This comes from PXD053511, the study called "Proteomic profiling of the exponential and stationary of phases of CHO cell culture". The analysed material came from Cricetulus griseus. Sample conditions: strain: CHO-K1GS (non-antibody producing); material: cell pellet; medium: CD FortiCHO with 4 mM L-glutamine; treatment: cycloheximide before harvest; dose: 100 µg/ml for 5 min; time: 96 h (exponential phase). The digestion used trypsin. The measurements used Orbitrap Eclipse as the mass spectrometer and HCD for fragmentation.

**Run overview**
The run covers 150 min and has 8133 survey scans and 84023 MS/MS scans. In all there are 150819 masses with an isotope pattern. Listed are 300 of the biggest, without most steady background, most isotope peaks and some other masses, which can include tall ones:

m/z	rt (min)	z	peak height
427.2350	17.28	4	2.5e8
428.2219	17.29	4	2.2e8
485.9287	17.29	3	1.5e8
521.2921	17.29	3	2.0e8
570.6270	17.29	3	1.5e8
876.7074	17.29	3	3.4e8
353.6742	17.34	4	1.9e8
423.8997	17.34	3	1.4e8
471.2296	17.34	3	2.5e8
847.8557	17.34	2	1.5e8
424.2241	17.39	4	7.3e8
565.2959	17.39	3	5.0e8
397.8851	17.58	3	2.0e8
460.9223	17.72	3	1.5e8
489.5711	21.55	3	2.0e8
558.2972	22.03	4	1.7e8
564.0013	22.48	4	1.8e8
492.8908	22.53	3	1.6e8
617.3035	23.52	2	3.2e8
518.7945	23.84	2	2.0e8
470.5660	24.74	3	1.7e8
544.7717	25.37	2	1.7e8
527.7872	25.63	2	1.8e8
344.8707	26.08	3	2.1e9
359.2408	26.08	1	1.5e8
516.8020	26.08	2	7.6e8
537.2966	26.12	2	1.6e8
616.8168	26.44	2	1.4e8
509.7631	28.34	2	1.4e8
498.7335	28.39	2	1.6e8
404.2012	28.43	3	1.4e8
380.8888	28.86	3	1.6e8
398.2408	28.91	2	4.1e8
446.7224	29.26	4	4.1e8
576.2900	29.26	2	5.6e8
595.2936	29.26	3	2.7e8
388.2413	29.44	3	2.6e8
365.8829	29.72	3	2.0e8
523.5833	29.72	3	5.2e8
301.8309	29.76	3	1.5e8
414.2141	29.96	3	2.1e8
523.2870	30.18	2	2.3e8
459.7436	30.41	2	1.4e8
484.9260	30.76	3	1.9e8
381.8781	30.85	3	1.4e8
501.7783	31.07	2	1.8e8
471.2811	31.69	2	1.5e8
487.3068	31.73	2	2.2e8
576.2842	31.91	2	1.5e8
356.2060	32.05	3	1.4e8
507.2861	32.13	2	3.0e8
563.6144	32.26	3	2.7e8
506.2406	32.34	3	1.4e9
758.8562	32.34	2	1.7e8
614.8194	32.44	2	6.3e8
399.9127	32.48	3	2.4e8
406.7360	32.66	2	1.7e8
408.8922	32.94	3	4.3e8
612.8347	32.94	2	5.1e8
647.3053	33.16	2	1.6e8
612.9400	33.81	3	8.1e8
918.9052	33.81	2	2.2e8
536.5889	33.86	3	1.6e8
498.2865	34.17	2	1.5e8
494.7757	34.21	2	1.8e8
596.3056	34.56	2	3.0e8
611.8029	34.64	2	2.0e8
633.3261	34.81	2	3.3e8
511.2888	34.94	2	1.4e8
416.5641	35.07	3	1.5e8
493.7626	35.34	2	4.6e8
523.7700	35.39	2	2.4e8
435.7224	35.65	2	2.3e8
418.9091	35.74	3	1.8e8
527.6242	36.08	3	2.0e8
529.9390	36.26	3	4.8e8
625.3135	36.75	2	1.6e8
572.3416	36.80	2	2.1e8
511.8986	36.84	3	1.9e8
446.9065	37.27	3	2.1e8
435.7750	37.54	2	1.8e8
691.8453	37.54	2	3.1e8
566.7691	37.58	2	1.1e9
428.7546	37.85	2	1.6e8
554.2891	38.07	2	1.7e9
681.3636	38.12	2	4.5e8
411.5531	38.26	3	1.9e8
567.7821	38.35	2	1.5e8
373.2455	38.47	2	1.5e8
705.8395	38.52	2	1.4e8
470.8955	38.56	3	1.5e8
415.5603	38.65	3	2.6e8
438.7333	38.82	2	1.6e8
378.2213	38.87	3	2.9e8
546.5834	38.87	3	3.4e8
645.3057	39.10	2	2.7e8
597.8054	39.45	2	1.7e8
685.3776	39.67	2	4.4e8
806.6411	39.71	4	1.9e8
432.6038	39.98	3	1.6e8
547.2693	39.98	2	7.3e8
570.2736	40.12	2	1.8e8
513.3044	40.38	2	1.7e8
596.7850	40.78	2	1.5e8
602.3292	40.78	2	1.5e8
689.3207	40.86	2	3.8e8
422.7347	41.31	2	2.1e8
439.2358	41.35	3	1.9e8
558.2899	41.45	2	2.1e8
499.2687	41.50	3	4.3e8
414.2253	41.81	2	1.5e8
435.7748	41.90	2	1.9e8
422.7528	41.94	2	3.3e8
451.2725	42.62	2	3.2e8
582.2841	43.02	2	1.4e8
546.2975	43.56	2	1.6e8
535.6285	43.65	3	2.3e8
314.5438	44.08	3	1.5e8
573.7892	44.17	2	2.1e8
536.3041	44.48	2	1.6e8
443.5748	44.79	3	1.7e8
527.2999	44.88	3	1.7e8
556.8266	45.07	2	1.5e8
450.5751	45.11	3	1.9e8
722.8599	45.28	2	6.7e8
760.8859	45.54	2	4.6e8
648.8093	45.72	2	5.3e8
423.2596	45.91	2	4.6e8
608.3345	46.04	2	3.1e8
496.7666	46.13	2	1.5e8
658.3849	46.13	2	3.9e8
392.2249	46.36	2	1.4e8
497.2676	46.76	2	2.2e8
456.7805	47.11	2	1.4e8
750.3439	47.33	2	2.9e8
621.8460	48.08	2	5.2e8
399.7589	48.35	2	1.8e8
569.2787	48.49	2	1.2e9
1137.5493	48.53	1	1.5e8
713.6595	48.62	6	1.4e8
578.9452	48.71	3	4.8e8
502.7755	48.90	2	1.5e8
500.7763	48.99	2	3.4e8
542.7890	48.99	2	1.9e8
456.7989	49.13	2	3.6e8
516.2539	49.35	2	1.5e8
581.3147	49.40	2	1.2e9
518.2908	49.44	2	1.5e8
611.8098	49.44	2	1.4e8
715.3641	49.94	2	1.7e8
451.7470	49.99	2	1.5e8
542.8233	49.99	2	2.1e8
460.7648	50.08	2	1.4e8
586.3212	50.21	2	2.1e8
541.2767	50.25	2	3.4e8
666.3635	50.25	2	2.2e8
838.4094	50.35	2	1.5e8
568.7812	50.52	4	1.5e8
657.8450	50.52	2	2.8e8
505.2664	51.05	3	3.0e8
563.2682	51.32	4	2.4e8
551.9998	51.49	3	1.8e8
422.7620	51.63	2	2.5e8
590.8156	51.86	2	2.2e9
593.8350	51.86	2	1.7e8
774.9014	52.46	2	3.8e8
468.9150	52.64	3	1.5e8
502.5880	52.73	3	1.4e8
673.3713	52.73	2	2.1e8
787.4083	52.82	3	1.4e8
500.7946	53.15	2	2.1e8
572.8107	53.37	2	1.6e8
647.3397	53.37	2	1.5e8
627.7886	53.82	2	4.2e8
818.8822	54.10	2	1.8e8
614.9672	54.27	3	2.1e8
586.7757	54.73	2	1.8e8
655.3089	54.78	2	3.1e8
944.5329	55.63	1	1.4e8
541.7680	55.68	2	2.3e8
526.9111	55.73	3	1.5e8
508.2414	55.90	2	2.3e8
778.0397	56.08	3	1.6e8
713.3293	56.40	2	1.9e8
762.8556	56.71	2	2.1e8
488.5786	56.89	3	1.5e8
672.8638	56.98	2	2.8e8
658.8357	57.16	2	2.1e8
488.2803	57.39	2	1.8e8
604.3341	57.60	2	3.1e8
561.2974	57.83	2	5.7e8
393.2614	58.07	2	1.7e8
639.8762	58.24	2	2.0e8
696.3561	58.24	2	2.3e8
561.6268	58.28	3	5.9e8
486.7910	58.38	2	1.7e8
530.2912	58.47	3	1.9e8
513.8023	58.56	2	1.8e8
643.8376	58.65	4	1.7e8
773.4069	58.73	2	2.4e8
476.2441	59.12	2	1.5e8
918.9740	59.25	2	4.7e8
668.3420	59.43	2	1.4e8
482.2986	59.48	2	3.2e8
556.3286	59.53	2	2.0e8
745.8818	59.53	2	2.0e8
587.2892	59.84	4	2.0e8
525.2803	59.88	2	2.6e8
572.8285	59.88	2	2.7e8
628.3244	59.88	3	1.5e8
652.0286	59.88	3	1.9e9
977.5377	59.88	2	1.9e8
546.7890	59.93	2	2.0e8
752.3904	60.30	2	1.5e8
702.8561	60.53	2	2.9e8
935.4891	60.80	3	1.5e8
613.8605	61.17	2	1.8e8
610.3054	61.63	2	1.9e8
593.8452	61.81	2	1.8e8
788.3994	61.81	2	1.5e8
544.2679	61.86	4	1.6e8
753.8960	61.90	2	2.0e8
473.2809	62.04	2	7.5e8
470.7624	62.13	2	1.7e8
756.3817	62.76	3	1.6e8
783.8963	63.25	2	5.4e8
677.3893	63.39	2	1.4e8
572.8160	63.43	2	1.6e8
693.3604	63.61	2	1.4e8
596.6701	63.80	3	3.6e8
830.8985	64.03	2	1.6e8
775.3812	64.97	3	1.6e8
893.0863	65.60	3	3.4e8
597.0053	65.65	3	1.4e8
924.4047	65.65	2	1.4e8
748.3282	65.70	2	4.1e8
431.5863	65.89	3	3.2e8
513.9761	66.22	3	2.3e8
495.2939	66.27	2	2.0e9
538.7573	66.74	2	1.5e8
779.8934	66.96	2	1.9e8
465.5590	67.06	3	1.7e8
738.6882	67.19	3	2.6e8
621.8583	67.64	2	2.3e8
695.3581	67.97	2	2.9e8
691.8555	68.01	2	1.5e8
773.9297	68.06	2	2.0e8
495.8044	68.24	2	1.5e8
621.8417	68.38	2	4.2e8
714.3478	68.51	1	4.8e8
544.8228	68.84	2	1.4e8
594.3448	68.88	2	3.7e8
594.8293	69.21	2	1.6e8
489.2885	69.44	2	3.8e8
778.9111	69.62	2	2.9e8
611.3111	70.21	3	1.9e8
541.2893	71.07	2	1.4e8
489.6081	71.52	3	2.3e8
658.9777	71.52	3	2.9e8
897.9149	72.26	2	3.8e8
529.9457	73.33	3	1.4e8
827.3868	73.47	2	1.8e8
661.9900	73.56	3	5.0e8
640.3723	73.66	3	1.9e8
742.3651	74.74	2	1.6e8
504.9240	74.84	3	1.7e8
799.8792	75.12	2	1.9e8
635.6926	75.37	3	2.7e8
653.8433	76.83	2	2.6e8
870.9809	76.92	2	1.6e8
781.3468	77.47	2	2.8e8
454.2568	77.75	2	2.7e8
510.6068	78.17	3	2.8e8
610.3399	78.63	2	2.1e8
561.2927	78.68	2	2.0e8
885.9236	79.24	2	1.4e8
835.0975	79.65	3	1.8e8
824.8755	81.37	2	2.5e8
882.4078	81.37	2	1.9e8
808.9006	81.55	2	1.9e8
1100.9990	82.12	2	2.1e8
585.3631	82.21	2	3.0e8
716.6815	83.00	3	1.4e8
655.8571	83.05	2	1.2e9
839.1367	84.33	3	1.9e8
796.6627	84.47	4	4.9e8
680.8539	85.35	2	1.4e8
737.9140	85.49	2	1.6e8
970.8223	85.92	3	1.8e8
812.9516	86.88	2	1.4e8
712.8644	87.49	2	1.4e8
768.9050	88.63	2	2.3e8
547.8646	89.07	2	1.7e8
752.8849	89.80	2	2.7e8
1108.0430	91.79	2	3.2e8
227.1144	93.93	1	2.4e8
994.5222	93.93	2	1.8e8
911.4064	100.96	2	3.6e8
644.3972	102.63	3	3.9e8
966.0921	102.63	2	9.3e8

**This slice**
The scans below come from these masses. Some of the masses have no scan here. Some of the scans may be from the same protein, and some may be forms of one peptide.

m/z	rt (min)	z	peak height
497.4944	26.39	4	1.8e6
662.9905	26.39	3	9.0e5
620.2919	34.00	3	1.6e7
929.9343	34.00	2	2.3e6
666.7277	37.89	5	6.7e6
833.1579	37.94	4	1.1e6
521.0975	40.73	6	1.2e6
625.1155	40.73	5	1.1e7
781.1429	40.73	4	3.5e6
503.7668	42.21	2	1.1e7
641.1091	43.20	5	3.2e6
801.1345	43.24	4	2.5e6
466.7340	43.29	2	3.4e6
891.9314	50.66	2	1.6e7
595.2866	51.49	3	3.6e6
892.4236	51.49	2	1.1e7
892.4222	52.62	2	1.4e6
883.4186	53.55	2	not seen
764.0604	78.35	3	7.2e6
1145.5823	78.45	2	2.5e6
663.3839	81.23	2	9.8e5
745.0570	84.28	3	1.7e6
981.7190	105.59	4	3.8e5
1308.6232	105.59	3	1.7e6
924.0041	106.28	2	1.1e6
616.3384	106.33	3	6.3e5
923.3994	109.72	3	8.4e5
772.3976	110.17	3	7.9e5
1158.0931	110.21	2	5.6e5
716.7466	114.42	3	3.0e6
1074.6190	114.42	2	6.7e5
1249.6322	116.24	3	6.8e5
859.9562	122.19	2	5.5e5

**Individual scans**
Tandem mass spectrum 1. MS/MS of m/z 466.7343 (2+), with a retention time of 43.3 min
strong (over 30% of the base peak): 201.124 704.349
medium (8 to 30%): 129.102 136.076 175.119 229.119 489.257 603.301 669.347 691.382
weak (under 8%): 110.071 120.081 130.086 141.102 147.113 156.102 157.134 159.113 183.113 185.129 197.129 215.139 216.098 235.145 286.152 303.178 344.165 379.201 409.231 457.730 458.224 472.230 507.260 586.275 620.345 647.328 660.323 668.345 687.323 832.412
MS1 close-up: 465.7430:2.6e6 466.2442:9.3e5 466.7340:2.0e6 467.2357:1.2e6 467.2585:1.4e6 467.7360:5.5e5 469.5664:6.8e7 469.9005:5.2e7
Annotation: 175.119 [y1 +R], 303.178 [y2 +Q], 489.257 [y3 +W], 603.301 [y4 +N], 704.349 [y5 +T], 229.119 [b2 +DI], 286.152 [y2-NH3], 472.230 [y3-NH3], 586.275 [y4-NH3], 687.323 [y5-NH3], 344.165 [y5-NH3^2], 201.124 [a2], 457.730 [prec-H2O^2], 458.224 [prec-NH3^2], 197.129 [IT-H2O internal], 215.139 [IT internal], 216.098 [TN internal]
Proposed sequence: DITNWQR (firm)
From: Pre-mRNA-processing factor 6 (LOC100767706, A0A8C2MW44)
Apparently also in the isolation window: ELALQTMK, 2+, precursor 467.26. Ions: 147.113 [y1], 379.201 [y3], 507.260 [y4], 620.345 [y5], 691.382 [y6]

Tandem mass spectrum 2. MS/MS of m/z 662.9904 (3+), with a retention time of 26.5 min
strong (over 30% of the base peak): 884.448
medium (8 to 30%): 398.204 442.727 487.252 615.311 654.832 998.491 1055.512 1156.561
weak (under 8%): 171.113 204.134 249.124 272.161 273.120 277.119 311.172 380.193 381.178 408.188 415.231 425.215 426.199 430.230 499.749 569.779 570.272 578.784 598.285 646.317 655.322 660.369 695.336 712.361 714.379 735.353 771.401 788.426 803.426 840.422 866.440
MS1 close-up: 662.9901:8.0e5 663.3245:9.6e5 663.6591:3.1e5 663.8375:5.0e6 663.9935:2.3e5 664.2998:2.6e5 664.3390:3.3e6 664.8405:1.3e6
Annotation: 660.369 [y5], 788.426 [y6 +Q], 735.353 [y12^2], 277.119 [b2 +FE], 655.322 [b5 +LQH], 771.401 [y6-NH3], 1156.561 [y9-H2O], 578.784 [y9-H2O^2], 249.124 [a2]
Proposed sequence: FELQHGTEEQQEEVRK (good)
From: Pre-mRNA-processing factor 6 (LOC100767706, A0A8C2MW44)

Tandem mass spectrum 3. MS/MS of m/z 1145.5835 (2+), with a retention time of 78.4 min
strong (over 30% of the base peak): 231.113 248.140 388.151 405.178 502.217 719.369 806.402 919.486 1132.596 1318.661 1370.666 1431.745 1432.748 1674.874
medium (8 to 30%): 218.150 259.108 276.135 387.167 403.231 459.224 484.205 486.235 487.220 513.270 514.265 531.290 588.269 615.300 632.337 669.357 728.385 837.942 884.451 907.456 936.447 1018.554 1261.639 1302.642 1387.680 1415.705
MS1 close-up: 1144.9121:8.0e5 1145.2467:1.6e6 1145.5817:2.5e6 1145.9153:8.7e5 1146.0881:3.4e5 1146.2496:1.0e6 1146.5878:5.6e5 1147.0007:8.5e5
Annotation: 806.402 [y7], 907.456 [y8 +T], 1674.874 [y16], 837.942 [y16^2]
Proposed sequence: VTQDATPGSALDKVTASLC(+57.02)DLK (tentative)
From: Hydroxymethylglutaryl-CoA synthase, cytoplasmic (HMGCS1, P13704), if the peptide is right
Apparently also in the isolation window: QFEVTNSENKPLPSTSEILGENVLSSTQNAAK, 3+, precursor 1144.91. Ions: 218.150 [y2], 276.135 [b2], 403.231 [y4], 405.178 [b3], 531.290 [y5], 632.337 [y6], 719.369 [y7], 919.486 [y9], 1018.554 [y10], 1132.596 [y11], 1261.639 [y12], 1318.661 [y13], 1387.680 [b12], 1431.745 [y14]

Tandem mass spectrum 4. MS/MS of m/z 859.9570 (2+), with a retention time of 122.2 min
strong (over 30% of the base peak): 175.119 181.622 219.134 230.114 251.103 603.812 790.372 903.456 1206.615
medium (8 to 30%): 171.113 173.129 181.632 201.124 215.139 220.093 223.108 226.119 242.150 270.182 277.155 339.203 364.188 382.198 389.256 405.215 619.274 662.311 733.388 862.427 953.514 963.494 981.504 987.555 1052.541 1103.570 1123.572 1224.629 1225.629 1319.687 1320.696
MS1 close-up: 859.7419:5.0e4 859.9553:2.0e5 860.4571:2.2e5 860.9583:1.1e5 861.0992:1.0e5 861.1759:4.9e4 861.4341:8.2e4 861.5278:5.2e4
Annotation: 219.134 [y2 +SL], 382.198 [y3 +Y], 171.113 [b2 +IG], 270.182 [b3 +V], 981.504 [b10], 1052.541 [b11 +A], 1123.572 [b12 +A], 1224.629 [b13 +T], 201.124 [y2-H2O], 364.188 [y3-H2O], 963.494 [b10-H2O], 1206.615 [b13-H2O], 953.514 [a10], 242.150 [GLA internal], 1225.629 [b13 isotope]
Proposed sequence: IGVFSYGSGLAATLYSL (firm)
From: Hydroxymethylglutaryl-CoA synthase, cytoplasmic (HMGCS1, P13704)

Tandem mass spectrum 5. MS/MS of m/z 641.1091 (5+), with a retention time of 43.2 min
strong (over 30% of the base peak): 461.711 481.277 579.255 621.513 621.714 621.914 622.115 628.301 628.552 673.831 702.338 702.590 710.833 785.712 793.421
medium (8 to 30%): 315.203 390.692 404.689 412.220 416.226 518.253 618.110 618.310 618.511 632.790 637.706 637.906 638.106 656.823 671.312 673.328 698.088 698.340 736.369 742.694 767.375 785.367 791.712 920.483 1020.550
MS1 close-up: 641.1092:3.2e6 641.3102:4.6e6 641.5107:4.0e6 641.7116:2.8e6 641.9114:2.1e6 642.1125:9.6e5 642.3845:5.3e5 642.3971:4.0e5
Annotation: 315.203 [y3 +PAK], 579.255 [y5 +PS(+79.97)], 671.312 [b6], 404.689 [b7^2 +H], 461.711 [b8^2 +N], 518.253 [b9^2 +L], 632.790 [b12^2 +GDG], 710.833 [b14^2 +VG], 767.375 [b15^2 +L], 791.712 [b23^3], 481.277 [y5-H3PO4], 736.369 [y14-H3PO4^2], 920.483 [y18-H3PO4^2], 621.513 [prec-H3PO4^5], 637.706 [prec-NH3^5], 621.714 [prec-H3PO4^5 isotope], 621.914 [prec-H3PO4^5 2nd isotope], 622.115 [prec-H3PO4^5 3rd isotope], 637.906 [prec-NH3^5 isotope], 638.106 [prec-NH3^5 2nd isotope]
Proposed sequence: RPSTNDHNLGDGVGLVHSNTATEHIPS(+79.97)PAK (good)
From: Hydroxymethylglutaryl-CoA synthase, cytoplasmic (HMGCS1, P13704)

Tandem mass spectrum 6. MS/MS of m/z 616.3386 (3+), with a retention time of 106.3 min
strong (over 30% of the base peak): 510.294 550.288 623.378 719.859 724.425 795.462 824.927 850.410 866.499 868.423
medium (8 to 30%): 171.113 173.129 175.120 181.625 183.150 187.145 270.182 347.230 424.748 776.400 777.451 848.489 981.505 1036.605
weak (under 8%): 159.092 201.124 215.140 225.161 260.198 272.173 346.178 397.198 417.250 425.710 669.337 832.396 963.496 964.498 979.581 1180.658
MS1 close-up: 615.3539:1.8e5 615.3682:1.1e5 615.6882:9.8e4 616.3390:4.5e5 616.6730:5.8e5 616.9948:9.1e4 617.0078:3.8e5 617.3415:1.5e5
Compared with scan 4, this peptide measures about 128.09 Da heavier. Recurring here: that scan's b2, b3 and b10. Moved by the same mass: that scan's y2 to 347.230 (y3 here), y3 to 510.294 (y4 here).
Annotation: 260.198 [y2 +LK], 347.230 [y3 +S], 510.294 [y4 +Y], 623.378 [y5 +L], 724.425 [y6 +T], 795.462 [y7 +A], 866.499 [y8 +A], 979.581 [y9 +L], 1036.605 [y10 +G], 1180.658 [y12 +GS], 171.113 [b2 +IG], 270.182 [b3 +V], 417.250 [b4 +F], 868.423 [b9], 981.505 [b10 +L], 777.451 [y7-H2O], 848.489 [y8-H2O], 424.748 [y8-H2O^2], 850.410 [b9-H2O], 963.496 [b10-H2O], 173.129 [SL-CO internal], 187.145 [TL-CO internal], 201.124 [SL internal], 215.140 [TL internal], 964.498 [b10-H2O isotope]
Proposed sequence: IGVFSYGSGLAATLYSLK (firm)
From: Hydroxymethylglutaryl-CoA synthase, cytoplasmic (HMGCS1, P13704)

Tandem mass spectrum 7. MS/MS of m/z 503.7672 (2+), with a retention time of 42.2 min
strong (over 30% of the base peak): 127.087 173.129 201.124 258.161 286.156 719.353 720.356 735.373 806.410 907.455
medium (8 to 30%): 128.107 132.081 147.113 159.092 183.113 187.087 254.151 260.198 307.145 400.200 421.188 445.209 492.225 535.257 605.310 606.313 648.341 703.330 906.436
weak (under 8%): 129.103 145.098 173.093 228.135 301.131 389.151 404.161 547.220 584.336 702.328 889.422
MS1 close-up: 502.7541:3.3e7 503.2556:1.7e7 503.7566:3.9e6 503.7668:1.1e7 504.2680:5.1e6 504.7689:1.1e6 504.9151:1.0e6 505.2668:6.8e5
Annotation: 147.113 [y1 +K], 260.198 [y2 +L], 535.257 [y4 +C(+57.02)D], 648.341 [y5 +L], 735.373 [y6 +S], 806.410 [y7 +A], 907.455 [y8 +T], 201.124 [b2 +VT], 129.103 [y1-H2O], 183.113 [b2-H2O], 254.151 [b3-H2O], 173.129 [a2], 389.151 [LC(+57.02)D internal]
Proposed sequence: VTASLC(+57.02)DLK (firm)
From: Hydroxymethylglutaryl-CoA synthase, cytoplasmic (HMGCS1, P13704)
Apparently also in the isolation window: VWNLANC(+57.02)K, 2+, precursor 502.75. Ions: 286.156 [b2], 307.145 [y2], 400.200 [b3], 421.188 [y3], 492.225 [y4], 605.310 [y5], 719.353 [y6]

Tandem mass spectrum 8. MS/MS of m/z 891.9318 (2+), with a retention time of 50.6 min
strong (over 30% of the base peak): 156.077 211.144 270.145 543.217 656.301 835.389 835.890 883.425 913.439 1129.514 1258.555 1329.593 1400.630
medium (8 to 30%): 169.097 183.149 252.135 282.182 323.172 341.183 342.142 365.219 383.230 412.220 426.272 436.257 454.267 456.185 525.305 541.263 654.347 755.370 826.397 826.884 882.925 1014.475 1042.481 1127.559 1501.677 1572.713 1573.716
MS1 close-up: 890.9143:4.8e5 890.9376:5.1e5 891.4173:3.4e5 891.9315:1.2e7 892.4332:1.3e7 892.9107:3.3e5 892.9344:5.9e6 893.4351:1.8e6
Annotation: 156.077 [y1 +H], 342.142 [y3 +GE], 456.185 [y4 +N], 543.217 [y5 +S], 656.301 [y6 +I], 755.370 [y7 +V], 913.439 [y9 +SA], 1042.481 [y10 +E], 1129.514 [y11 +S], 1258.555 [y12 +E], 1329.593 [y13 +A], 1400.630 [y14 +A], 1501.677 [y15 +T], 1572.713 [y16 +A], 835.389 [y17^2 +P], 211.144 [b2 +LP], 282.182 [b3 +A], 383.230 [b4 +T], 454.267 [b5 +A], 525.305 [b6 +A], 654.347 [b7 +E], 1127.559 [b12], 365.219 [b4-H2O], 436.257 [b5-H2O], 183.149 [a2], 426.272 [a5], 882.925 [prec-H2O^2], 883.425 [prec-NH3^2], 169.097 [PA internal], 252.135 [PAT-H2O internal], 270.145 [PAT internal], 341.183 [PATA internal], 412.220 [PATAA internal], 541.263 [PATAAE internal], 835.890 [y17^2 isotope], 1573.716 [y16 isotope]
Proposed sequence: LPATAAESESAVISNGEH (firm)
From: Hydroxymethylglutaryl-CoA synthase, cytoplasmic (HMGCS1, P13704)

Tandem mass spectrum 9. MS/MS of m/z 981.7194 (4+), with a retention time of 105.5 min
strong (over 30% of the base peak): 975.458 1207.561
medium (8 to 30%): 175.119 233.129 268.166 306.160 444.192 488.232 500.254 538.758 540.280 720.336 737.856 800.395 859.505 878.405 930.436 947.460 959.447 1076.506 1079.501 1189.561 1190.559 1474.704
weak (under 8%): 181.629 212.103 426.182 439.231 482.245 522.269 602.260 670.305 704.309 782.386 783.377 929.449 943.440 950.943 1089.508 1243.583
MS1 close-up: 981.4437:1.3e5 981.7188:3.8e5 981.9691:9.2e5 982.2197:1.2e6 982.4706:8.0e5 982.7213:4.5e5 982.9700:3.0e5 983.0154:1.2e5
Annotation: 175.119 [y1 +R], 306.160 [y2 +M], 720.336 [y6], 878.405 [y8 +GT], 975.458 [y9 +P], 488.232 [y9^2], 1076.506 [y10 +T], 538.758 [y10^2], 1474.704 [y14], 737.856 [y14^2], 959.447 [y19^2], 1089.508 [y21^2 +PY], 947.460 [b9], 950.943 [y19-NH3^2], 212.103 [b2-H2O], 602.260 [b6-NH3], 929.449 [b9-H2O], 930.436 [b9-NH3], 1189.561 [b11-H2O], 1190.559 [b11-NH3], 268.166 [PGL internal], 439.231 [PGGLN internal], 444.192 [PGGMT internal], 500.254 [PGLMT internal], 540.280 [PGGLNT internal]
Proposed sequence: QTQFGGLNTPYPGGLNTPYPGGMTPGLMTPGTGELDMR (good)
From: Pre-mRNA-processing factor 6 (LOC100767706, A0A8C2MW44)

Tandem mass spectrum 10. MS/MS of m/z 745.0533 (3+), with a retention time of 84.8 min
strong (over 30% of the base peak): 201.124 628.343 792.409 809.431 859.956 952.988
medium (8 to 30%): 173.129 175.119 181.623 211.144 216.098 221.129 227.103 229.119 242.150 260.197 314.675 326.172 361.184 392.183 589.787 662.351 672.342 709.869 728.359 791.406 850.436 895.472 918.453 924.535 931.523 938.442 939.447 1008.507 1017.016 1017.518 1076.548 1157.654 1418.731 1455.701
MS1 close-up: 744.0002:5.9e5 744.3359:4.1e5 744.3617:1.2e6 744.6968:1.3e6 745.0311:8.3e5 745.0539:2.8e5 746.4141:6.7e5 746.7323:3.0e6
Annotation: 260.197 [y2 +LK], 850.436 [y8], 809.431 [y16^2], 859.956 [y17^2 +T], 895.472 [y18^2 +A], 952.988 [y19^2 +D], 1017.016 [y20^2 +Q], 201.124 [b2 +VT], 1008.507 [y20-NH3^2], 173.129 [a2], 216.098 [GSA internal], 1017.518 [y20^2 isotope]
Proposed sequence: VTQDATPGSALDKVTASLCDLK (good)
From: Hydroxymethylglutaryl-CoA synthase, cytoplasmic (HMGCS1, P13704)

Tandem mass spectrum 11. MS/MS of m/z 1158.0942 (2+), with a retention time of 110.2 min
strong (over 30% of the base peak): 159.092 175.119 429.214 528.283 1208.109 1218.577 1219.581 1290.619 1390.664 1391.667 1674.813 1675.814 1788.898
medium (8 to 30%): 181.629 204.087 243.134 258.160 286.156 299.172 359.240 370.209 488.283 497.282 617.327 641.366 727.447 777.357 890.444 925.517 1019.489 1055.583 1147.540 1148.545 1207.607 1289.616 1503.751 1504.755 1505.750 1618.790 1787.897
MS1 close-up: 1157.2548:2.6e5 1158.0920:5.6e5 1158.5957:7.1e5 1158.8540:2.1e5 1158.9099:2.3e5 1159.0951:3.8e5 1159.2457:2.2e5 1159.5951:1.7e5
Annotation: 175.119 [y1 +R], 359.240 [y3 +AL], 488.283 [y4 +E], 617.327 [y5 +E], 777.357 [y6 +C(+57.02)], 890.444 [y7 +L], 1019.489 [y8 +E], 1147.540 [y9 +Q], 1218.577 [y10 +A], 1289.616 [y11 +A], 1390.664 [y12 +T], 1503.751 [y13 +I], 1674.813 [y15 +GN], 1787.897 [y16 +L], 243.134 [b2 +LE], 429.214 [b3 +W], 528.283 [b4 +V], 641.366 [b5 +L], 925.517 [b8 +GNI], 258.160 [WV-CO internal], 286.156 [WV internal], 159.092 [Imm-W], 1148.545 [y9 isotope], 1219.581 [y10 isotope], 1290.619 [y11 isotope]
Proposed sequence: LEWVLGNITAAQELC(+57.02)EEALR (firm)
From: Pre-mRNA-processing factor 6 (LOC100767706, A0A8C2MW44)

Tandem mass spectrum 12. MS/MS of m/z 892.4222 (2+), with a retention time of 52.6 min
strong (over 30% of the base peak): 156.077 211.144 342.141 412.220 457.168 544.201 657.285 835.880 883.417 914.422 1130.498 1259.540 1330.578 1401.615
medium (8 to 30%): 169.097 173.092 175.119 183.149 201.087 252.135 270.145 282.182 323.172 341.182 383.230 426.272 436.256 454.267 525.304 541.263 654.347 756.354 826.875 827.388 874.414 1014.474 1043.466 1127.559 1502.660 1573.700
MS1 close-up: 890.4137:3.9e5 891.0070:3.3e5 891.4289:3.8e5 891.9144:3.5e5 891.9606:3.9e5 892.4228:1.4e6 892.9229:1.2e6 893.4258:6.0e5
Relative to scan 8, this peptide measures about 0.98 Da heavier. Shared peaks include that scan's b3, b4, b5, b6, b7, b12, y1 and y3. Moved by the same mass: scan 8's y4 to 457.168, y5 to 544.201, y6 to 657.285, y7 to 756.354, y9 to 914.422.
Annotation: 156.077 [y1 +H], 342.141 [y3 +GE], 457.168 [y4 +N(+0.98)], 544.201 [y5 +S], 657.285 [y6 +I], 756.354 [y7 +V], 827.388 [y8 +A], 914.422 [y9 +S], 1043.466 [y10 +E], 1130.498 [y11 +S], 1259.540 [y12 +E], 1330.578 [y13 +A], 1401.615 [y14 +A], 1502.660 [y15 +T], 1573.700 [y16 +A], 835.880 [y17^2 +P], 211.144 [b2 +LP], 282.182 [b3 +A], 383.230 [b4 +T], 454.267 [b5 +A], 525.304 [b6 +A], 654.347 [b7 +E], 1127.559 [b12], 826.875 [y17-H2O^2], 436.256 [b5-H2O], 183.149 [a2], 426.272 [a5], 883.417 [prec-H2O^2], 169.097 [PA internal], 173.092 [AT internal], 201.087 [AE internal], 252.135 [PAT-H2O internal], 270.145 [PAT internal], 341.182 [PATA internal], 412.220 [PATAA internal], 541.263 [PATAAE internal]
Proposed sequence: LPATAAESESAVISN(+0.98)GEH (firm)
From: Hydroxymethylglutaryl-CoA synthase, cytoplasmic (HMGCS1, P13704)

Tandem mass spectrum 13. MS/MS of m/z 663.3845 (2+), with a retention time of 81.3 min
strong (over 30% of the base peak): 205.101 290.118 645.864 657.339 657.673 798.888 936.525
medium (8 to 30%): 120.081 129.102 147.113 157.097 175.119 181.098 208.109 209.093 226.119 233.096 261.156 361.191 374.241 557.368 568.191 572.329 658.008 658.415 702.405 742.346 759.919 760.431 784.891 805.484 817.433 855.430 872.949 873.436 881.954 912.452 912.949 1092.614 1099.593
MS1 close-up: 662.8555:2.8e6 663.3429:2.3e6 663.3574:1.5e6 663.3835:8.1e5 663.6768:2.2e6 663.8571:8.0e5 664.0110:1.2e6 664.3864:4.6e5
Annotation: 175.119 [y1 +R], 760.431 [y6], 1099.593 [y10], 120.081 [Imm-F]
Proposed sequence: LIGPNAPLIFDR (fair)
From: Hydroxymethylglutaryl-CoA synthase, cytoplasmic (HMGCS1, P13704), if the peptide is right

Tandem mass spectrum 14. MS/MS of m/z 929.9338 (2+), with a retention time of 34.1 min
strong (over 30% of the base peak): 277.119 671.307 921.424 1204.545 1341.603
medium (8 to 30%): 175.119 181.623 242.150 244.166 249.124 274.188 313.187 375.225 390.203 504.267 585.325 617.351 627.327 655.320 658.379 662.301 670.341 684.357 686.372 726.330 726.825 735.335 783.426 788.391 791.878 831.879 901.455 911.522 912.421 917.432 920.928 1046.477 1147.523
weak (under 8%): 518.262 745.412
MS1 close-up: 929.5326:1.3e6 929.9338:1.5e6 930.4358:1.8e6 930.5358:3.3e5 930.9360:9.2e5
Compared with scan 2, this peptide measures about 128.10 Da lighter. Recurring here: scan 2's b2 and b5. Shifted by that mass, divided by the ion's charge: that scan's y12^2 to 671.307 (y11^2 here).
Annotation: 175.119 [y1 +R], 274.188 [y2 +V], 788.391 [y6], 917.432 [y7 +E], 1046.477 [y8 +E], 1147.523 [y9 +T], 1204.545 [y10 +G], 1341.603 [y11 +H], 671.307 [y11^2], 735.335 [y12^2 +Q], 791.878 [y13^2 +L], 277.119 [b2 +FE], 390.203 [b3 +L], 518.262 [b4 +Q], 655.320 [b5 +H], 662.301 [y11-H2O^2], 726.330 [y12-H2O^2], 726.825 [y12-NH3^2], 249.124 [a2], 627.327 [a5], 920.928 [prec-H2O^2], 921.424 [prec-NH3^2], 242.150 [LQ internal]
Proposed sequence: FELQHGTEEQQEEVR (firm)
From: Pre-mRNA-processing factor 6 (LOC100767706, A0A8C2MW44)

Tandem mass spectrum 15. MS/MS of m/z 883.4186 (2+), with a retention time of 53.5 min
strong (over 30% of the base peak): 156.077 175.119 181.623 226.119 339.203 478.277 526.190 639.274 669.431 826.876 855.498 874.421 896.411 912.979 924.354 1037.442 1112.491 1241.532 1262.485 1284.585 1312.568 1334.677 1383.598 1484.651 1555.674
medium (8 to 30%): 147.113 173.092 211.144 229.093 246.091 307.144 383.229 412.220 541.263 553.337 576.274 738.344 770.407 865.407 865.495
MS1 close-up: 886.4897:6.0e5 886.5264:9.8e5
Relative to scan 8, this peptide measures about 17.03 Da lighter. Shared peaks include that scan's b2, b4 and y1. Moved by the same mass: scan 8's y5 to 526.190, y6 to 639.274, y7 to 738.344, y9 to 896.411, y11 to 1112.491.
Annotation: 156.077 [y1 +H], 526.190 [y5], 639.274 [y6 +I], 738.344 [y7 +V], 896.411 [y9 +SA], 1112.491 [y11 +SE], 1241.532 [y12 +E], 1312.568 [y13 +A], 1383.598 [y14 +A], 1484.651 [y15 +T], 826.876 [y17^2 +PA], 211.144 [b2 +LP], 383.229 [b4 +AT], 173.092 [AT internal], 412.220 [PATAA internal], 541.263 [PATAAE internal]
Proposed sequence: LPATAAESESAVISN(-17.03)GEH (fair)
From: Hydroxymethylglutaryl-CoA synthase, cytoplasmic (HMGCS1, P13704), if the peptide is right

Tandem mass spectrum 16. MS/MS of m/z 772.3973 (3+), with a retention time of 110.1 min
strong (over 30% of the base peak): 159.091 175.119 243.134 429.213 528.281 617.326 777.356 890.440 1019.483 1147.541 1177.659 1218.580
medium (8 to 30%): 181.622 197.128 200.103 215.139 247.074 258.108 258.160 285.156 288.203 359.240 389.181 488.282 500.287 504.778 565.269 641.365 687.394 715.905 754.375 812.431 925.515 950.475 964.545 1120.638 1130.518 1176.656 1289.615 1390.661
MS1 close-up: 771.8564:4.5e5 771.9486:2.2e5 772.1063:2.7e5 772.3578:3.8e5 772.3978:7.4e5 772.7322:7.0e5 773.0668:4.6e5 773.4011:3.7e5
The same neutral mass as scan 11, in a different charge state and at about the same time. Recurring here: scan 11's y5, y6, y7, y8, y9, y10, y11 and y12.
Annotation: 175.119 [y1 +R], 288.203 [y2 +L], 359.240 [y3 +A], 488.282 [y4 +E], 617.326 [y5 +E], 777.356 [y6 +C(+57.02)], 389.181 [y6^2], 890.440 [y7 +L], 1019.483 [y8 +E], 1147.541 [y9 +Q], 1218.580 [y10 +A], 1289.615 [y11 +A], 1390.661 [y12 +T], 243.134 [b2 +LE], 429.213 [b3 +W], 528.281 [b4 +V], 641.365 [b5 +L], 812.431 [b7 +GN], 925.515 [b8 +I], 1130.518 [y9-NH3], 565.269 [y9-H2O^2], 215.139 [a2], 500.287 [a4], 200.103 [AQ internal], 258.108 [QE internal], 285.156 [LGN internal], 159.091 [Imm-W]
Proposed sequence: LEWVLGNITAAQELC(+57.02)EEALR (firm)
From: Pre-mRNA-processing factor 6 (LOC100767706, A0A8C2MW44)

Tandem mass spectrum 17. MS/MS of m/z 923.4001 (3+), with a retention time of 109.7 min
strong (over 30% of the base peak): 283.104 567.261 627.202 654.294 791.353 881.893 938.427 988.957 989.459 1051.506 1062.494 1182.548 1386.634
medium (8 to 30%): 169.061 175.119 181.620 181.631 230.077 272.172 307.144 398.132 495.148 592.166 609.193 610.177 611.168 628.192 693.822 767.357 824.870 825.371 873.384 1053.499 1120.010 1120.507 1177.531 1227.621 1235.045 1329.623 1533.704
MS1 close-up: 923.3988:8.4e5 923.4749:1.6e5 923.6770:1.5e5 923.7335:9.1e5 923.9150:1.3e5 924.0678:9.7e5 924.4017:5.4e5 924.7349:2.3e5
Annotation: 307.144 [y2 +C(+57.02)K], 567.261 [y4 +PY], 654.294 [y5 +S], 791.353 [y6 +H], 938.427 [y7 +F], 1051.506 [y8 +I], 1182.548 [y9 +M], 1329.623 [y10 +F], 1386.634 [y11 +G], 693.822 [y11^2], 1533.704 [y12 +F], 767.357 [y12^2], 824.870 [y13^2 +D], 881.893 [y14^2 +N], 988.957 [y16^2 +TL], 1062.494 [y17^2 +F], 1120.010 [y18^2 +D], 873.384 [y14-NH3^2], 169.061 [b2-H2O], 283.104 [b3-H2O], 398.132 [b4-H2O], 627.202 [b6-H2O], 628.192 [b6-NH3], 230.077 [ND internal], 825.371 [y13^2 isotope], 989.459 [y16^2 isotope], 1120.507 [y18^2 isotope]
Proposed sequence: EGNDNDFTLNDFGFMIFHSPYC(+57.02)K (firm)
From: a variant or close relative of Hydroxymethylglutaryl-CoA synthase, cytoplasmic (HMGCS1, P13704)

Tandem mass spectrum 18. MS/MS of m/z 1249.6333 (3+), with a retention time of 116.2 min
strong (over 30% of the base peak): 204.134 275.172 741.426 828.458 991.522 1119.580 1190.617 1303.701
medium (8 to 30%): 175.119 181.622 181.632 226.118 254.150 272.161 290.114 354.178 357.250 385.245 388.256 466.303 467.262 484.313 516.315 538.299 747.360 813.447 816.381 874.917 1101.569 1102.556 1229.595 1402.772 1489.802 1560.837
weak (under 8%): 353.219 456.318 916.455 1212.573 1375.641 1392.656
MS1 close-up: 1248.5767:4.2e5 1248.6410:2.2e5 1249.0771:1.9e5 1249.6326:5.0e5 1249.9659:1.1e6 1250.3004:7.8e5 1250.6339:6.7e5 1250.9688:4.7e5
Annotation: 204.134 [y2 +GK], 275.172 [y3 +A], 388.256 [y4 +L], 516.315 [y5 +Q], 741.426 [y7 +PQ], 828.458 [y8 +S], 991.522 [y9 +Y], 1119.580 [y10 +Q], 1190.617 [y11 +A], 1303.701 [y12 +L], 1402.772 [y13 +V], 1489.802 [y14 +S], 1560.837 [y15 +A], 272.161 [b3 +ASL], 385.245 [b4 +L], 484.313 [b5 +V], 813.447 [b8 +SNQ], 1229.595 [b12], 1392.656 [b13 +Y], 1101.569 [y10-H2O], 1102.556 [y10-NH3], 254.150 [b3-H2O], 466.303 [b5-H2O], 1212.573 [b12-NH3], 1375.641 [b13-NH3], 357.250 [a4], 456.318 [a5], 226.118 [PQ internal], 354.178 [PQQ internal], 467.262 [PQQL internal], 538.299 [PQQLA internal]
Proposed sequence: ASLLVSNQNGNMYTSSVYGSLASVLAQYSPQQLAGK (firm)
From: Hydroxymethylglutaryl-CoA synthase, cytoplasmic (HMGCS1, P13704)

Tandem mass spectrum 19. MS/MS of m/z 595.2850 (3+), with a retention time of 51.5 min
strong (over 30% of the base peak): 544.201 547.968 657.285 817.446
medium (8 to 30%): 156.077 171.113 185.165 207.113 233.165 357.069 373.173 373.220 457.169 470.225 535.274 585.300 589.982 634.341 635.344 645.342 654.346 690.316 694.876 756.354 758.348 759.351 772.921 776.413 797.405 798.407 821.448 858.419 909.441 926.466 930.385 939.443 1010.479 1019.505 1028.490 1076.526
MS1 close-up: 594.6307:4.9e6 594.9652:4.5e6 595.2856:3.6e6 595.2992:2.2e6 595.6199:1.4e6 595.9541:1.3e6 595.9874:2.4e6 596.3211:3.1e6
Same neutral mass as scan 12, in a different charge state. The peaks in common include that scan's b7, y1, y4, y5, y6 and y7.
Annotation: 156.077 [y1 +H], 457.169 [y4 +N(+0.98)GE], 544.201 [y5 +S], 657.285 [y6 +I], 756.354 [y7 +V], 654.346 [b7], 1028.490 [b11], 939.443 [b10-H2O], 1010.479 [b11-H2O], 373.173 [TAAE internal]
Proposed sequence: LPATAAESESAVISN(+0.98)GEH (good)
From: Hydroxymethylglutaryl-CoA synthase, cytoplasmic (HMGCS1, P13704)

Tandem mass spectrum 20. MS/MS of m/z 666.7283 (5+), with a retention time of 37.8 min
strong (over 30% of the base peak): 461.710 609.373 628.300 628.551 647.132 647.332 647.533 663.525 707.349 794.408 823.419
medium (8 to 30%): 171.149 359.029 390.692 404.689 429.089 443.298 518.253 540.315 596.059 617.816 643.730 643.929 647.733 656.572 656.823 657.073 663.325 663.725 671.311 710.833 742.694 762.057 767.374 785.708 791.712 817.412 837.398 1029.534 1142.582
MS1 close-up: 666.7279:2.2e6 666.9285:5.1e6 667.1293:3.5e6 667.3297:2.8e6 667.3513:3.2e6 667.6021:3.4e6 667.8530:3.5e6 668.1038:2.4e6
Against scan 5, the neutral mass is about 128.10 Da heavier. The peaks in common include that scan's b6, b7^2, b8^2, b9^2, b14^2, b15^2 and b23^3. Shifted by that mass: scan 5's y3 to 443.298 (y4 here), y5 to 707.349 (y6 here).
Annotation: 443.298 [y4], 707.349 [y6 +PS(+79.97)], 671.311 [b6], 404.689 [b7^2 +H], 461.710 [b8^2 +N], 518.253 [b9^2 +L], 710.833 [b14^2], 767.374 [b15^2 +L], 791.712 [b23^3], 837.398 [b24^3 +H], 609.373 [y6-H3PO4], 647.132 [prec-H3PO4^5], 663.325 [prec-NH3^5], 647.332 [prec-H3PO4^5 isotope], 647.533 [prec-H3PO4^5 2nd isotope], 647.733 [prec-H3PO4^5 3rd isotope], 663.525 [prec-NH3^5 isotope], 663.725 [prec-NH3^5 2nd isotope]
Proposed sequence: RPSTNDHNLGDGVGLVHSNTATEHIPS(+79.97)PAKK (good)
From: Hydroxymethylglutaryl-CoA synthase, cytoplasmic (HMGCS1, P13704)

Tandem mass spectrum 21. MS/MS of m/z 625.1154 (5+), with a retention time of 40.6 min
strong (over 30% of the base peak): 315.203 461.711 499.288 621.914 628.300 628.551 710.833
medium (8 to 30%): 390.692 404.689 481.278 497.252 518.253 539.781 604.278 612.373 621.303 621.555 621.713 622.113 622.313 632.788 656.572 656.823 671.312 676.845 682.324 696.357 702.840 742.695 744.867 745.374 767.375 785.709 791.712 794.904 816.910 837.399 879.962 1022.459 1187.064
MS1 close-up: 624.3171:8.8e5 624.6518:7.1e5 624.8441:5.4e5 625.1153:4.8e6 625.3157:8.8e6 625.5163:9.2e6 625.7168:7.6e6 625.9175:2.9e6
Relative to scan 5, this peptide measures about 79.97 Da lighter. Recurring here: scan 5's b7^2, b8^2, b9^2, b12^2, b14^2, b15^2, b23^3 and y3. Moved by the same mass: that scan's y5 to 499.288.
Annotation: 315.203 [y3 +PAK], 499.288 [y5 +PS], 612.373 [y6 +I], 676.845 [y13^2], 745.374 [y14^2 +H], 497.252 [y14^3], 794.904 [y15^2 +V], 879.962 [y17^2 +GL], 696.357 [y21^3], 671.312 [b6], 404.689 [b7^2 +H], 461.711 [b8^2 +N], 518.253 [b9^2 +L], 604.278 [b11^2 +GD], 632.788 [b12^2 +G], 682.324 [b13^2 +V], 710.833 [b14^2 +G], 767.375 [b15^2 +L], 816.910 [b16^2 +V], 1187.064 [b23^2], 791.712 [b23^3], 837.399 [b24^3 +H], 481.278 [y5-H2O], 621.713 [prec-NH3^5], 621.914 [prec-NH3^5 isotope], 622.113 [prec-NH3^5 2nd isotope], 622.313 [prec-NH3^5 3rd isotope]
Proposed sequence: RPSTNDHNLGDGVGLVHSNTATEHIPSPAK (firm)
From: Hydroxymethylglutaryl-CoA synthase, cytoplasmic (HMGCS1, P13704)

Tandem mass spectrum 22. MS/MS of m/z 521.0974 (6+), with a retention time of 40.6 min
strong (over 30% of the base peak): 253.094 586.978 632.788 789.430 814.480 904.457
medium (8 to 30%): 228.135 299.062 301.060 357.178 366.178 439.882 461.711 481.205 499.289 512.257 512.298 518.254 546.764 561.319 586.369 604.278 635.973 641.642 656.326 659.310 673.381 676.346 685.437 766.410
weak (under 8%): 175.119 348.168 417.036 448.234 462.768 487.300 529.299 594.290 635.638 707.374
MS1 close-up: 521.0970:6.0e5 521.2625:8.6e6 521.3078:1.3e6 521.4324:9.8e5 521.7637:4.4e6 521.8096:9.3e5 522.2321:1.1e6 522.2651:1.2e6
The same neutral mass as scan 21, at another charge and at about the same time. Recurring here: that scan's b8^2, b9^2, b11^2, b12^2 and y5.
Annotation: 499.289 [y5], 586.978 [y17^3], 461.711 [b8^2], 518.254 [b9^2 +L], 546.764 [b10^2 +G], 604.278 [b11^2 +D], 632.788 [b12^2 +G]
Proposed sequence: RPSTNDHNLGDGVGLVHSNTATEHIPSPAK (tentative)
From: Hydroxymethylglutaryl-CoA synthase, cytoplasmic (HMGCS1, P13704), if the peptide is right
Apparently also in the isolation window: HDLDLIC(+57.02)R, 2+, precursor 521.26. Ions: 175.119 [y1], 253.094 [b2], 366.178 [b3], 448.234 [y3], 481.205 [b4], 561.319 [y4], 594.290 [b5], 676.346 [y5], 707.374 [b6], 789.430 [y6], 904.457 [y7]

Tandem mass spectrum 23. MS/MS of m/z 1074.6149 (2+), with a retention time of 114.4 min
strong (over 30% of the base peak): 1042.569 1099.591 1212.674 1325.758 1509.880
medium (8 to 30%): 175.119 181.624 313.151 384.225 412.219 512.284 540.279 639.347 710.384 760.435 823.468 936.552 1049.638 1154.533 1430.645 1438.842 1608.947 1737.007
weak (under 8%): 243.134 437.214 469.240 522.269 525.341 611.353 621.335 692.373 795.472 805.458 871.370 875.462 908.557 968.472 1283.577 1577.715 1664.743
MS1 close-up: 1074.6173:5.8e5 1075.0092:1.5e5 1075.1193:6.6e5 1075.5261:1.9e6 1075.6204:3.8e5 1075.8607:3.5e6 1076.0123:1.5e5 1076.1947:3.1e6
Annotation: 175.119 [y1 +R], 437.214 [y3 +FD], 760.435 [y6 +PLI], 1042.569 [y9 +PNA], 1099.591 [y10 +G], 1212.674 [y11 +I], 1325.758 [y12 +L], 1438.842 [y13 +L], 1509.880 [y14 +A], 1608.947 [y15 +V], 1737.007 [y17 +GA], 313.151 [b4], 412.219 [b5 +V], 469.240 [b6 +G], 540.279 [b7 +A], 639.347 [b8 +V], 710.384 [b9 +A], 823.468 [b10 +L], 936.552 [b11 +L], 1049.638 [b12 +I], 522.269 [b7-H2O], 621.335 [b8-H2O], 692.373 [b9-H2O], 805.458 [b10-H2O], 384.225 [a5], 512.284 [a7], 611.353 [a8], 795.472 [a10], 908.557 [a11]
Proposed sequence: PTGGVGAVALLIGPNAPLIFDR (firm)
From: Hydroxymethylglutaryl-CoA synthase, cytoplasmic (HMGCS1, P13704)

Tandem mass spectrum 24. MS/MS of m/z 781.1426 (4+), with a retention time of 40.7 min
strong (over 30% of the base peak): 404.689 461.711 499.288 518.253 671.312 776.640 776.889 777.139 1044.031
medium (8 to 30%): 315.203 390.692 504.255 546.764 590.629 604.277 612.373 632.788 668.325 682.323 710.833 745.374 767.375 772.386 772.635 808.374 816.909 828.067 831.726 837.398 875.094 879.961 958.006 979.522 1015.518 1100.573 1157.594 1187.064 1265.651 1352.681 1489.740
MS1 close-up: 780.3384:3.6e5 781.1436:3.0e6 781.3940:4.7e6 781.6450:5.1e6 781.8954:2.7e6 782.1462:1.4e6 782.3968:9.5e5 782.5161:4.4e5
Same neutral mass as scan 21, in a different charge state and at about the same time. Shared peaks include scan 21's b16^2, b23^2, b24^3, y3, y5, y6, y14^2 and y17^2.
Annotation: 315.203 [y3 +PAK], 499.288 [y5 +PS], 612.373 [y6 +I], 979.522 [y9 +TEH], 1265.651 [y12 +NTA], 1352.681 [y13 +S], 1489.740 [y14 +H], 745.374 [y14^2], 879.961 [y17^2 +GLV], 958.006 [y19^2 +GV], 1015.518 [y20^2 +D], 1044.031 [y21^2 +G], 1100.573 [y22^2 +L], 1157.594 [y23^2 +N], 671.312 [b6], 808.374 [b7 +H], 404.689 [b7^2], 461.711 [b8^2 +N], 518.253 [b9^2 +L], 546.764 [b10^2 +G], 604.277 [b11^2 +D], 632.788 [b12^2 +G], 682.323 [b13^2 +V], 710.833 [b14^2 +G], 767.375 [b15^2 +L], 816.909 [b16^2 +V], 590.629 [b17^3 +H], 1187.064 [b23^2], 837.398 [b24^3 +H], 875.094 [b25^3 +I], 668.325 [y13-NH3^2], 776.640 [prec-H2O^4], 776.889 [prec-NH3^4], 777.139 [prec-NH3^4 isotope]
Proposed sequence: RPSTNDHNLGDGVGLVHSNTATEHIPSPAK (firm)
From: Hydroxymethylglutaryl-CoA synthase, cytoplasmic (HMGCS1, P13704)

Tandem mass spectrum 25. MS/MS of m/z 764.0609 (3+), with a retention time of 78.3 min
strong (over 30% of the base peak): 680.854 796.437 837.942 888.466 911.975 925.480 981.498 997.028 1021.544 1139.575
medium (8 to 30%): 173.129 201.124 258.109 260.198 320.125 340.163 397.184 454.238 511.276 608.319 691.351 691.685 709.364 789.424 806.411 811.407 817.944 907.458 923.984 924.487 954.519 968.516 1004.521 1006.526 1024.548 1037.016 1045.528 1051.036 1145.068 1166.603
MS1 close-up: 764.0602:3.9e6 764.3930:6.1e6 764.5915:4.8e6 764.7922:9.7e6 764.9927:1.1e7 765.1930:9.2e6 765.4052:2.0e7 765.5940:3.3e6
Compared with scan 10, the neutral mass is about 57.02 Da heavier. Recurring here: scan 10's b2 and y2. Shifted by that mass, divided by the ion's charge: scan 10's y8 to 907.458, y16^2 to 837.942, y17^2 to 888.466, y18^2 to 923.984, y19^2 to 981.498.
Annotation: 260.198 [y2 +LK], 806.411 [y7], 907.458 [y8 +T], 1006.526 [y9 +V], 837.942 [y16^2], 888.466 [y17^2 +T], 923.984 [y18^2 +A], 981.498 [y19^2 +D], 1045.528 [y20^2 +Q], 201.124 [b2 +VT], 1037.016 [y20-NH3^2], 173.129 [a2]
Proposed sequence: VTQDATPGSALDKVTASLC(+57.02)DLK (good)
From: Hydroxymethylglutaryl-CoA synthase, cytoplasmic (HMGCS1, P13704)
Apparently also in the isolation window: GDFFPPERPQQLPHGLGGIGMGLGPGGQPIDANHLNK, 5+, precursor 764.59. Ions: 320.125 [b3], 811.407 [y7], 924.487 [y8], 1021.544 [y9]

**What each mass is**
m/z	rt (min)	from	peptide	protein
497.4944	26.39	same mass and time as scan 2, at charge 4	FELQHGTEEQQEEVRK	Pre-mRNA-processing factor 6 (A0A8C2MW44)
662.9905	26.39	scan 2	FELQHGTEEQQEEVRK	Pre-mRNA-processing factor 6 (A0A8C2MW44)
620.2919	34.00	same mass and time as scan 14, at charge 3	FELQHGTEEQQEEVR	Pre-mRNA-processing factor 6 (A0A8C2MW44)
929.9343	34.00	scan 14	FELQHGTEEQQEEVR	Pre-mRNA-processing factor 6 (A0A8C2MW44)
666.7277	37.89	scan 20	RPSTNDHNLGDGVGLVHSNTATEHIPS(+79.97)PAKK	HMGCS1
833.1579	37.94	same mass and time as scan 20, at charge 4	RPSTNDHNLGDGVGLVHSNTATEHIPS(+79.97)PAKK	HMGCS1
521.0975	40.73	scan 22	RPSTNDHNLGDGVGLVHSNTATEHIPSPAK (uncertain)	HMGCS1, if the peptide is right
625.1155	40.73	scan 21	RPSTNDHNLGDGVGLVHSNTATEHIPSPAK	HMGCS1
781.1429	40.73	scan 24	RPSTNDHNLGDGVGLVHSNTATEHIPSPAK	HMGCS1
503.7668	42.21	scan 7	VTASLC(+57.02)DLK	HMGCS1
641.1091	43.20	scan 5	RPSTNDHNLGDGVGLVHSNTATEHIPS(+79.97)PAK	HMGCS1
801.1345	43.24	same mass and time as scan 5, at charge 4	RPSTNDHNLGDGVGLVHSNTATEHIPS(+79.97)PAK	HMGCS1
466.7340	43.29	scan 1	DITNWQR	Pre-mRNA-processing factor 6 (A0A8C2MW44)
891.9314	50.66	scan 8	LPATAAESESAVISNGEH	HMGCS1
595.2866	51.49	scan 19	LPATAAESESAVISN(+0.98)GEH	HMGCS1
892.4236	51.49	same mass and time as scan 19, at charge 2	LPATAAESESAVISN(+0.98)GEH	HMGCS1
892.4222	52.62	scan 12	LPATAAESESAVISN(+0.98)GEH	HMGCS1
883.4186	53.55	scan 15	LPATAAESESAVISN(-17.03)GEH (uncertain)	HMGCS1, if the peptide is right
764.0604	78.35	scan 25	VTQDATPGSALDKVTASLC(+57.02)DLK	HMGCS1
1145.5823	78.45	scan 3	VTQDATPGSALDKVTASLC(+57.02)DLK (uncertain)	HMGCS1, if the peptide is right
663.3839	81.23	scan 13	LIGPNAPLIFDR (uncertain)	HMGCS1, if the peptide is right
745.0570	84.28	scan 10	VTQDATPGSALDKVTASLCDLK	HMGCS1
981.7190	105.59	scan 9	QTQFGGLNTPYPGGLNTPYPGGMTPGLMTPGTGELDMR	Pre-mRNA-processing factor 6 (A0A8C2MW44)
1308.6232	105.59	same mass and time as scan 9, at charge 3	QTQFGGLNTPYPGGLNTPYPGGMTPGLMTPGTGELDMR	Pre-mRNA-processing factor 6 (A0A8C2MW44)
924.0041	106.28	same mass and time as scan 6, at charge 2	IGVFSYGSGLAATLYSLK	HMGCS1
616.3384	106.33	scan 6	IGVFSYGSGLAATLYSLK	HMGCS1
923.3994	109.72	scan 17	EGNDNDFTLNDFGFMIFHSPYC(+57.02)K	a variant or close relative of HMGCS1
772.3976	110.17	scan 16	LEWVLGNITAAQELC(+57.02)EEALR	Pre-mRNA-processing factor 6 (A0A8C2MW44)
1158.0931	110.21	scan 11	LEWVLGNITAAQELC(+57.02)EEALR	Pre-mRNA-processing factor 6 (A0A8C2MW44)
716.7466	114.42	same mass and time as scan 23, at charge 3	PTGGVGAVALLIGPNAPLIFDR	HMGCS1
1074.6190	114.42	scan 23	PTGGVGAVALLIGPNAPLIFDR	HMGCS1
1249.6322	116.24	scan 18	ASLLVSNQNGNMYTSSVYGSLASVLAQYSPQQLAGK	HMGCS1
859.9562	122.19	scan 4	IGVFSYGSGLAATLYSL	HMGCS1

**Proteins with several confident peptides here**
- Scans 1, 2, 9, 11, 14 and 16: 5 peptides of Pre-mRNA-processing factor 6 (LOC100767706, A0A8C2MW44). These scans cover residues 204-241, 684-703, 884-899 and 918-924 of its 941 residues.
- Scans 4, 5, 6, 7, 8, 10, 12, 17, 18, 19, 20, 21, 23, 24 and 25: 10 peptides of Hydroxymethylglutaryl-CoA synthase, cytoplasmic (HMGCS1, P13704) or of its close relatives. Scans 3, 13, 15 and 22 may belong here too.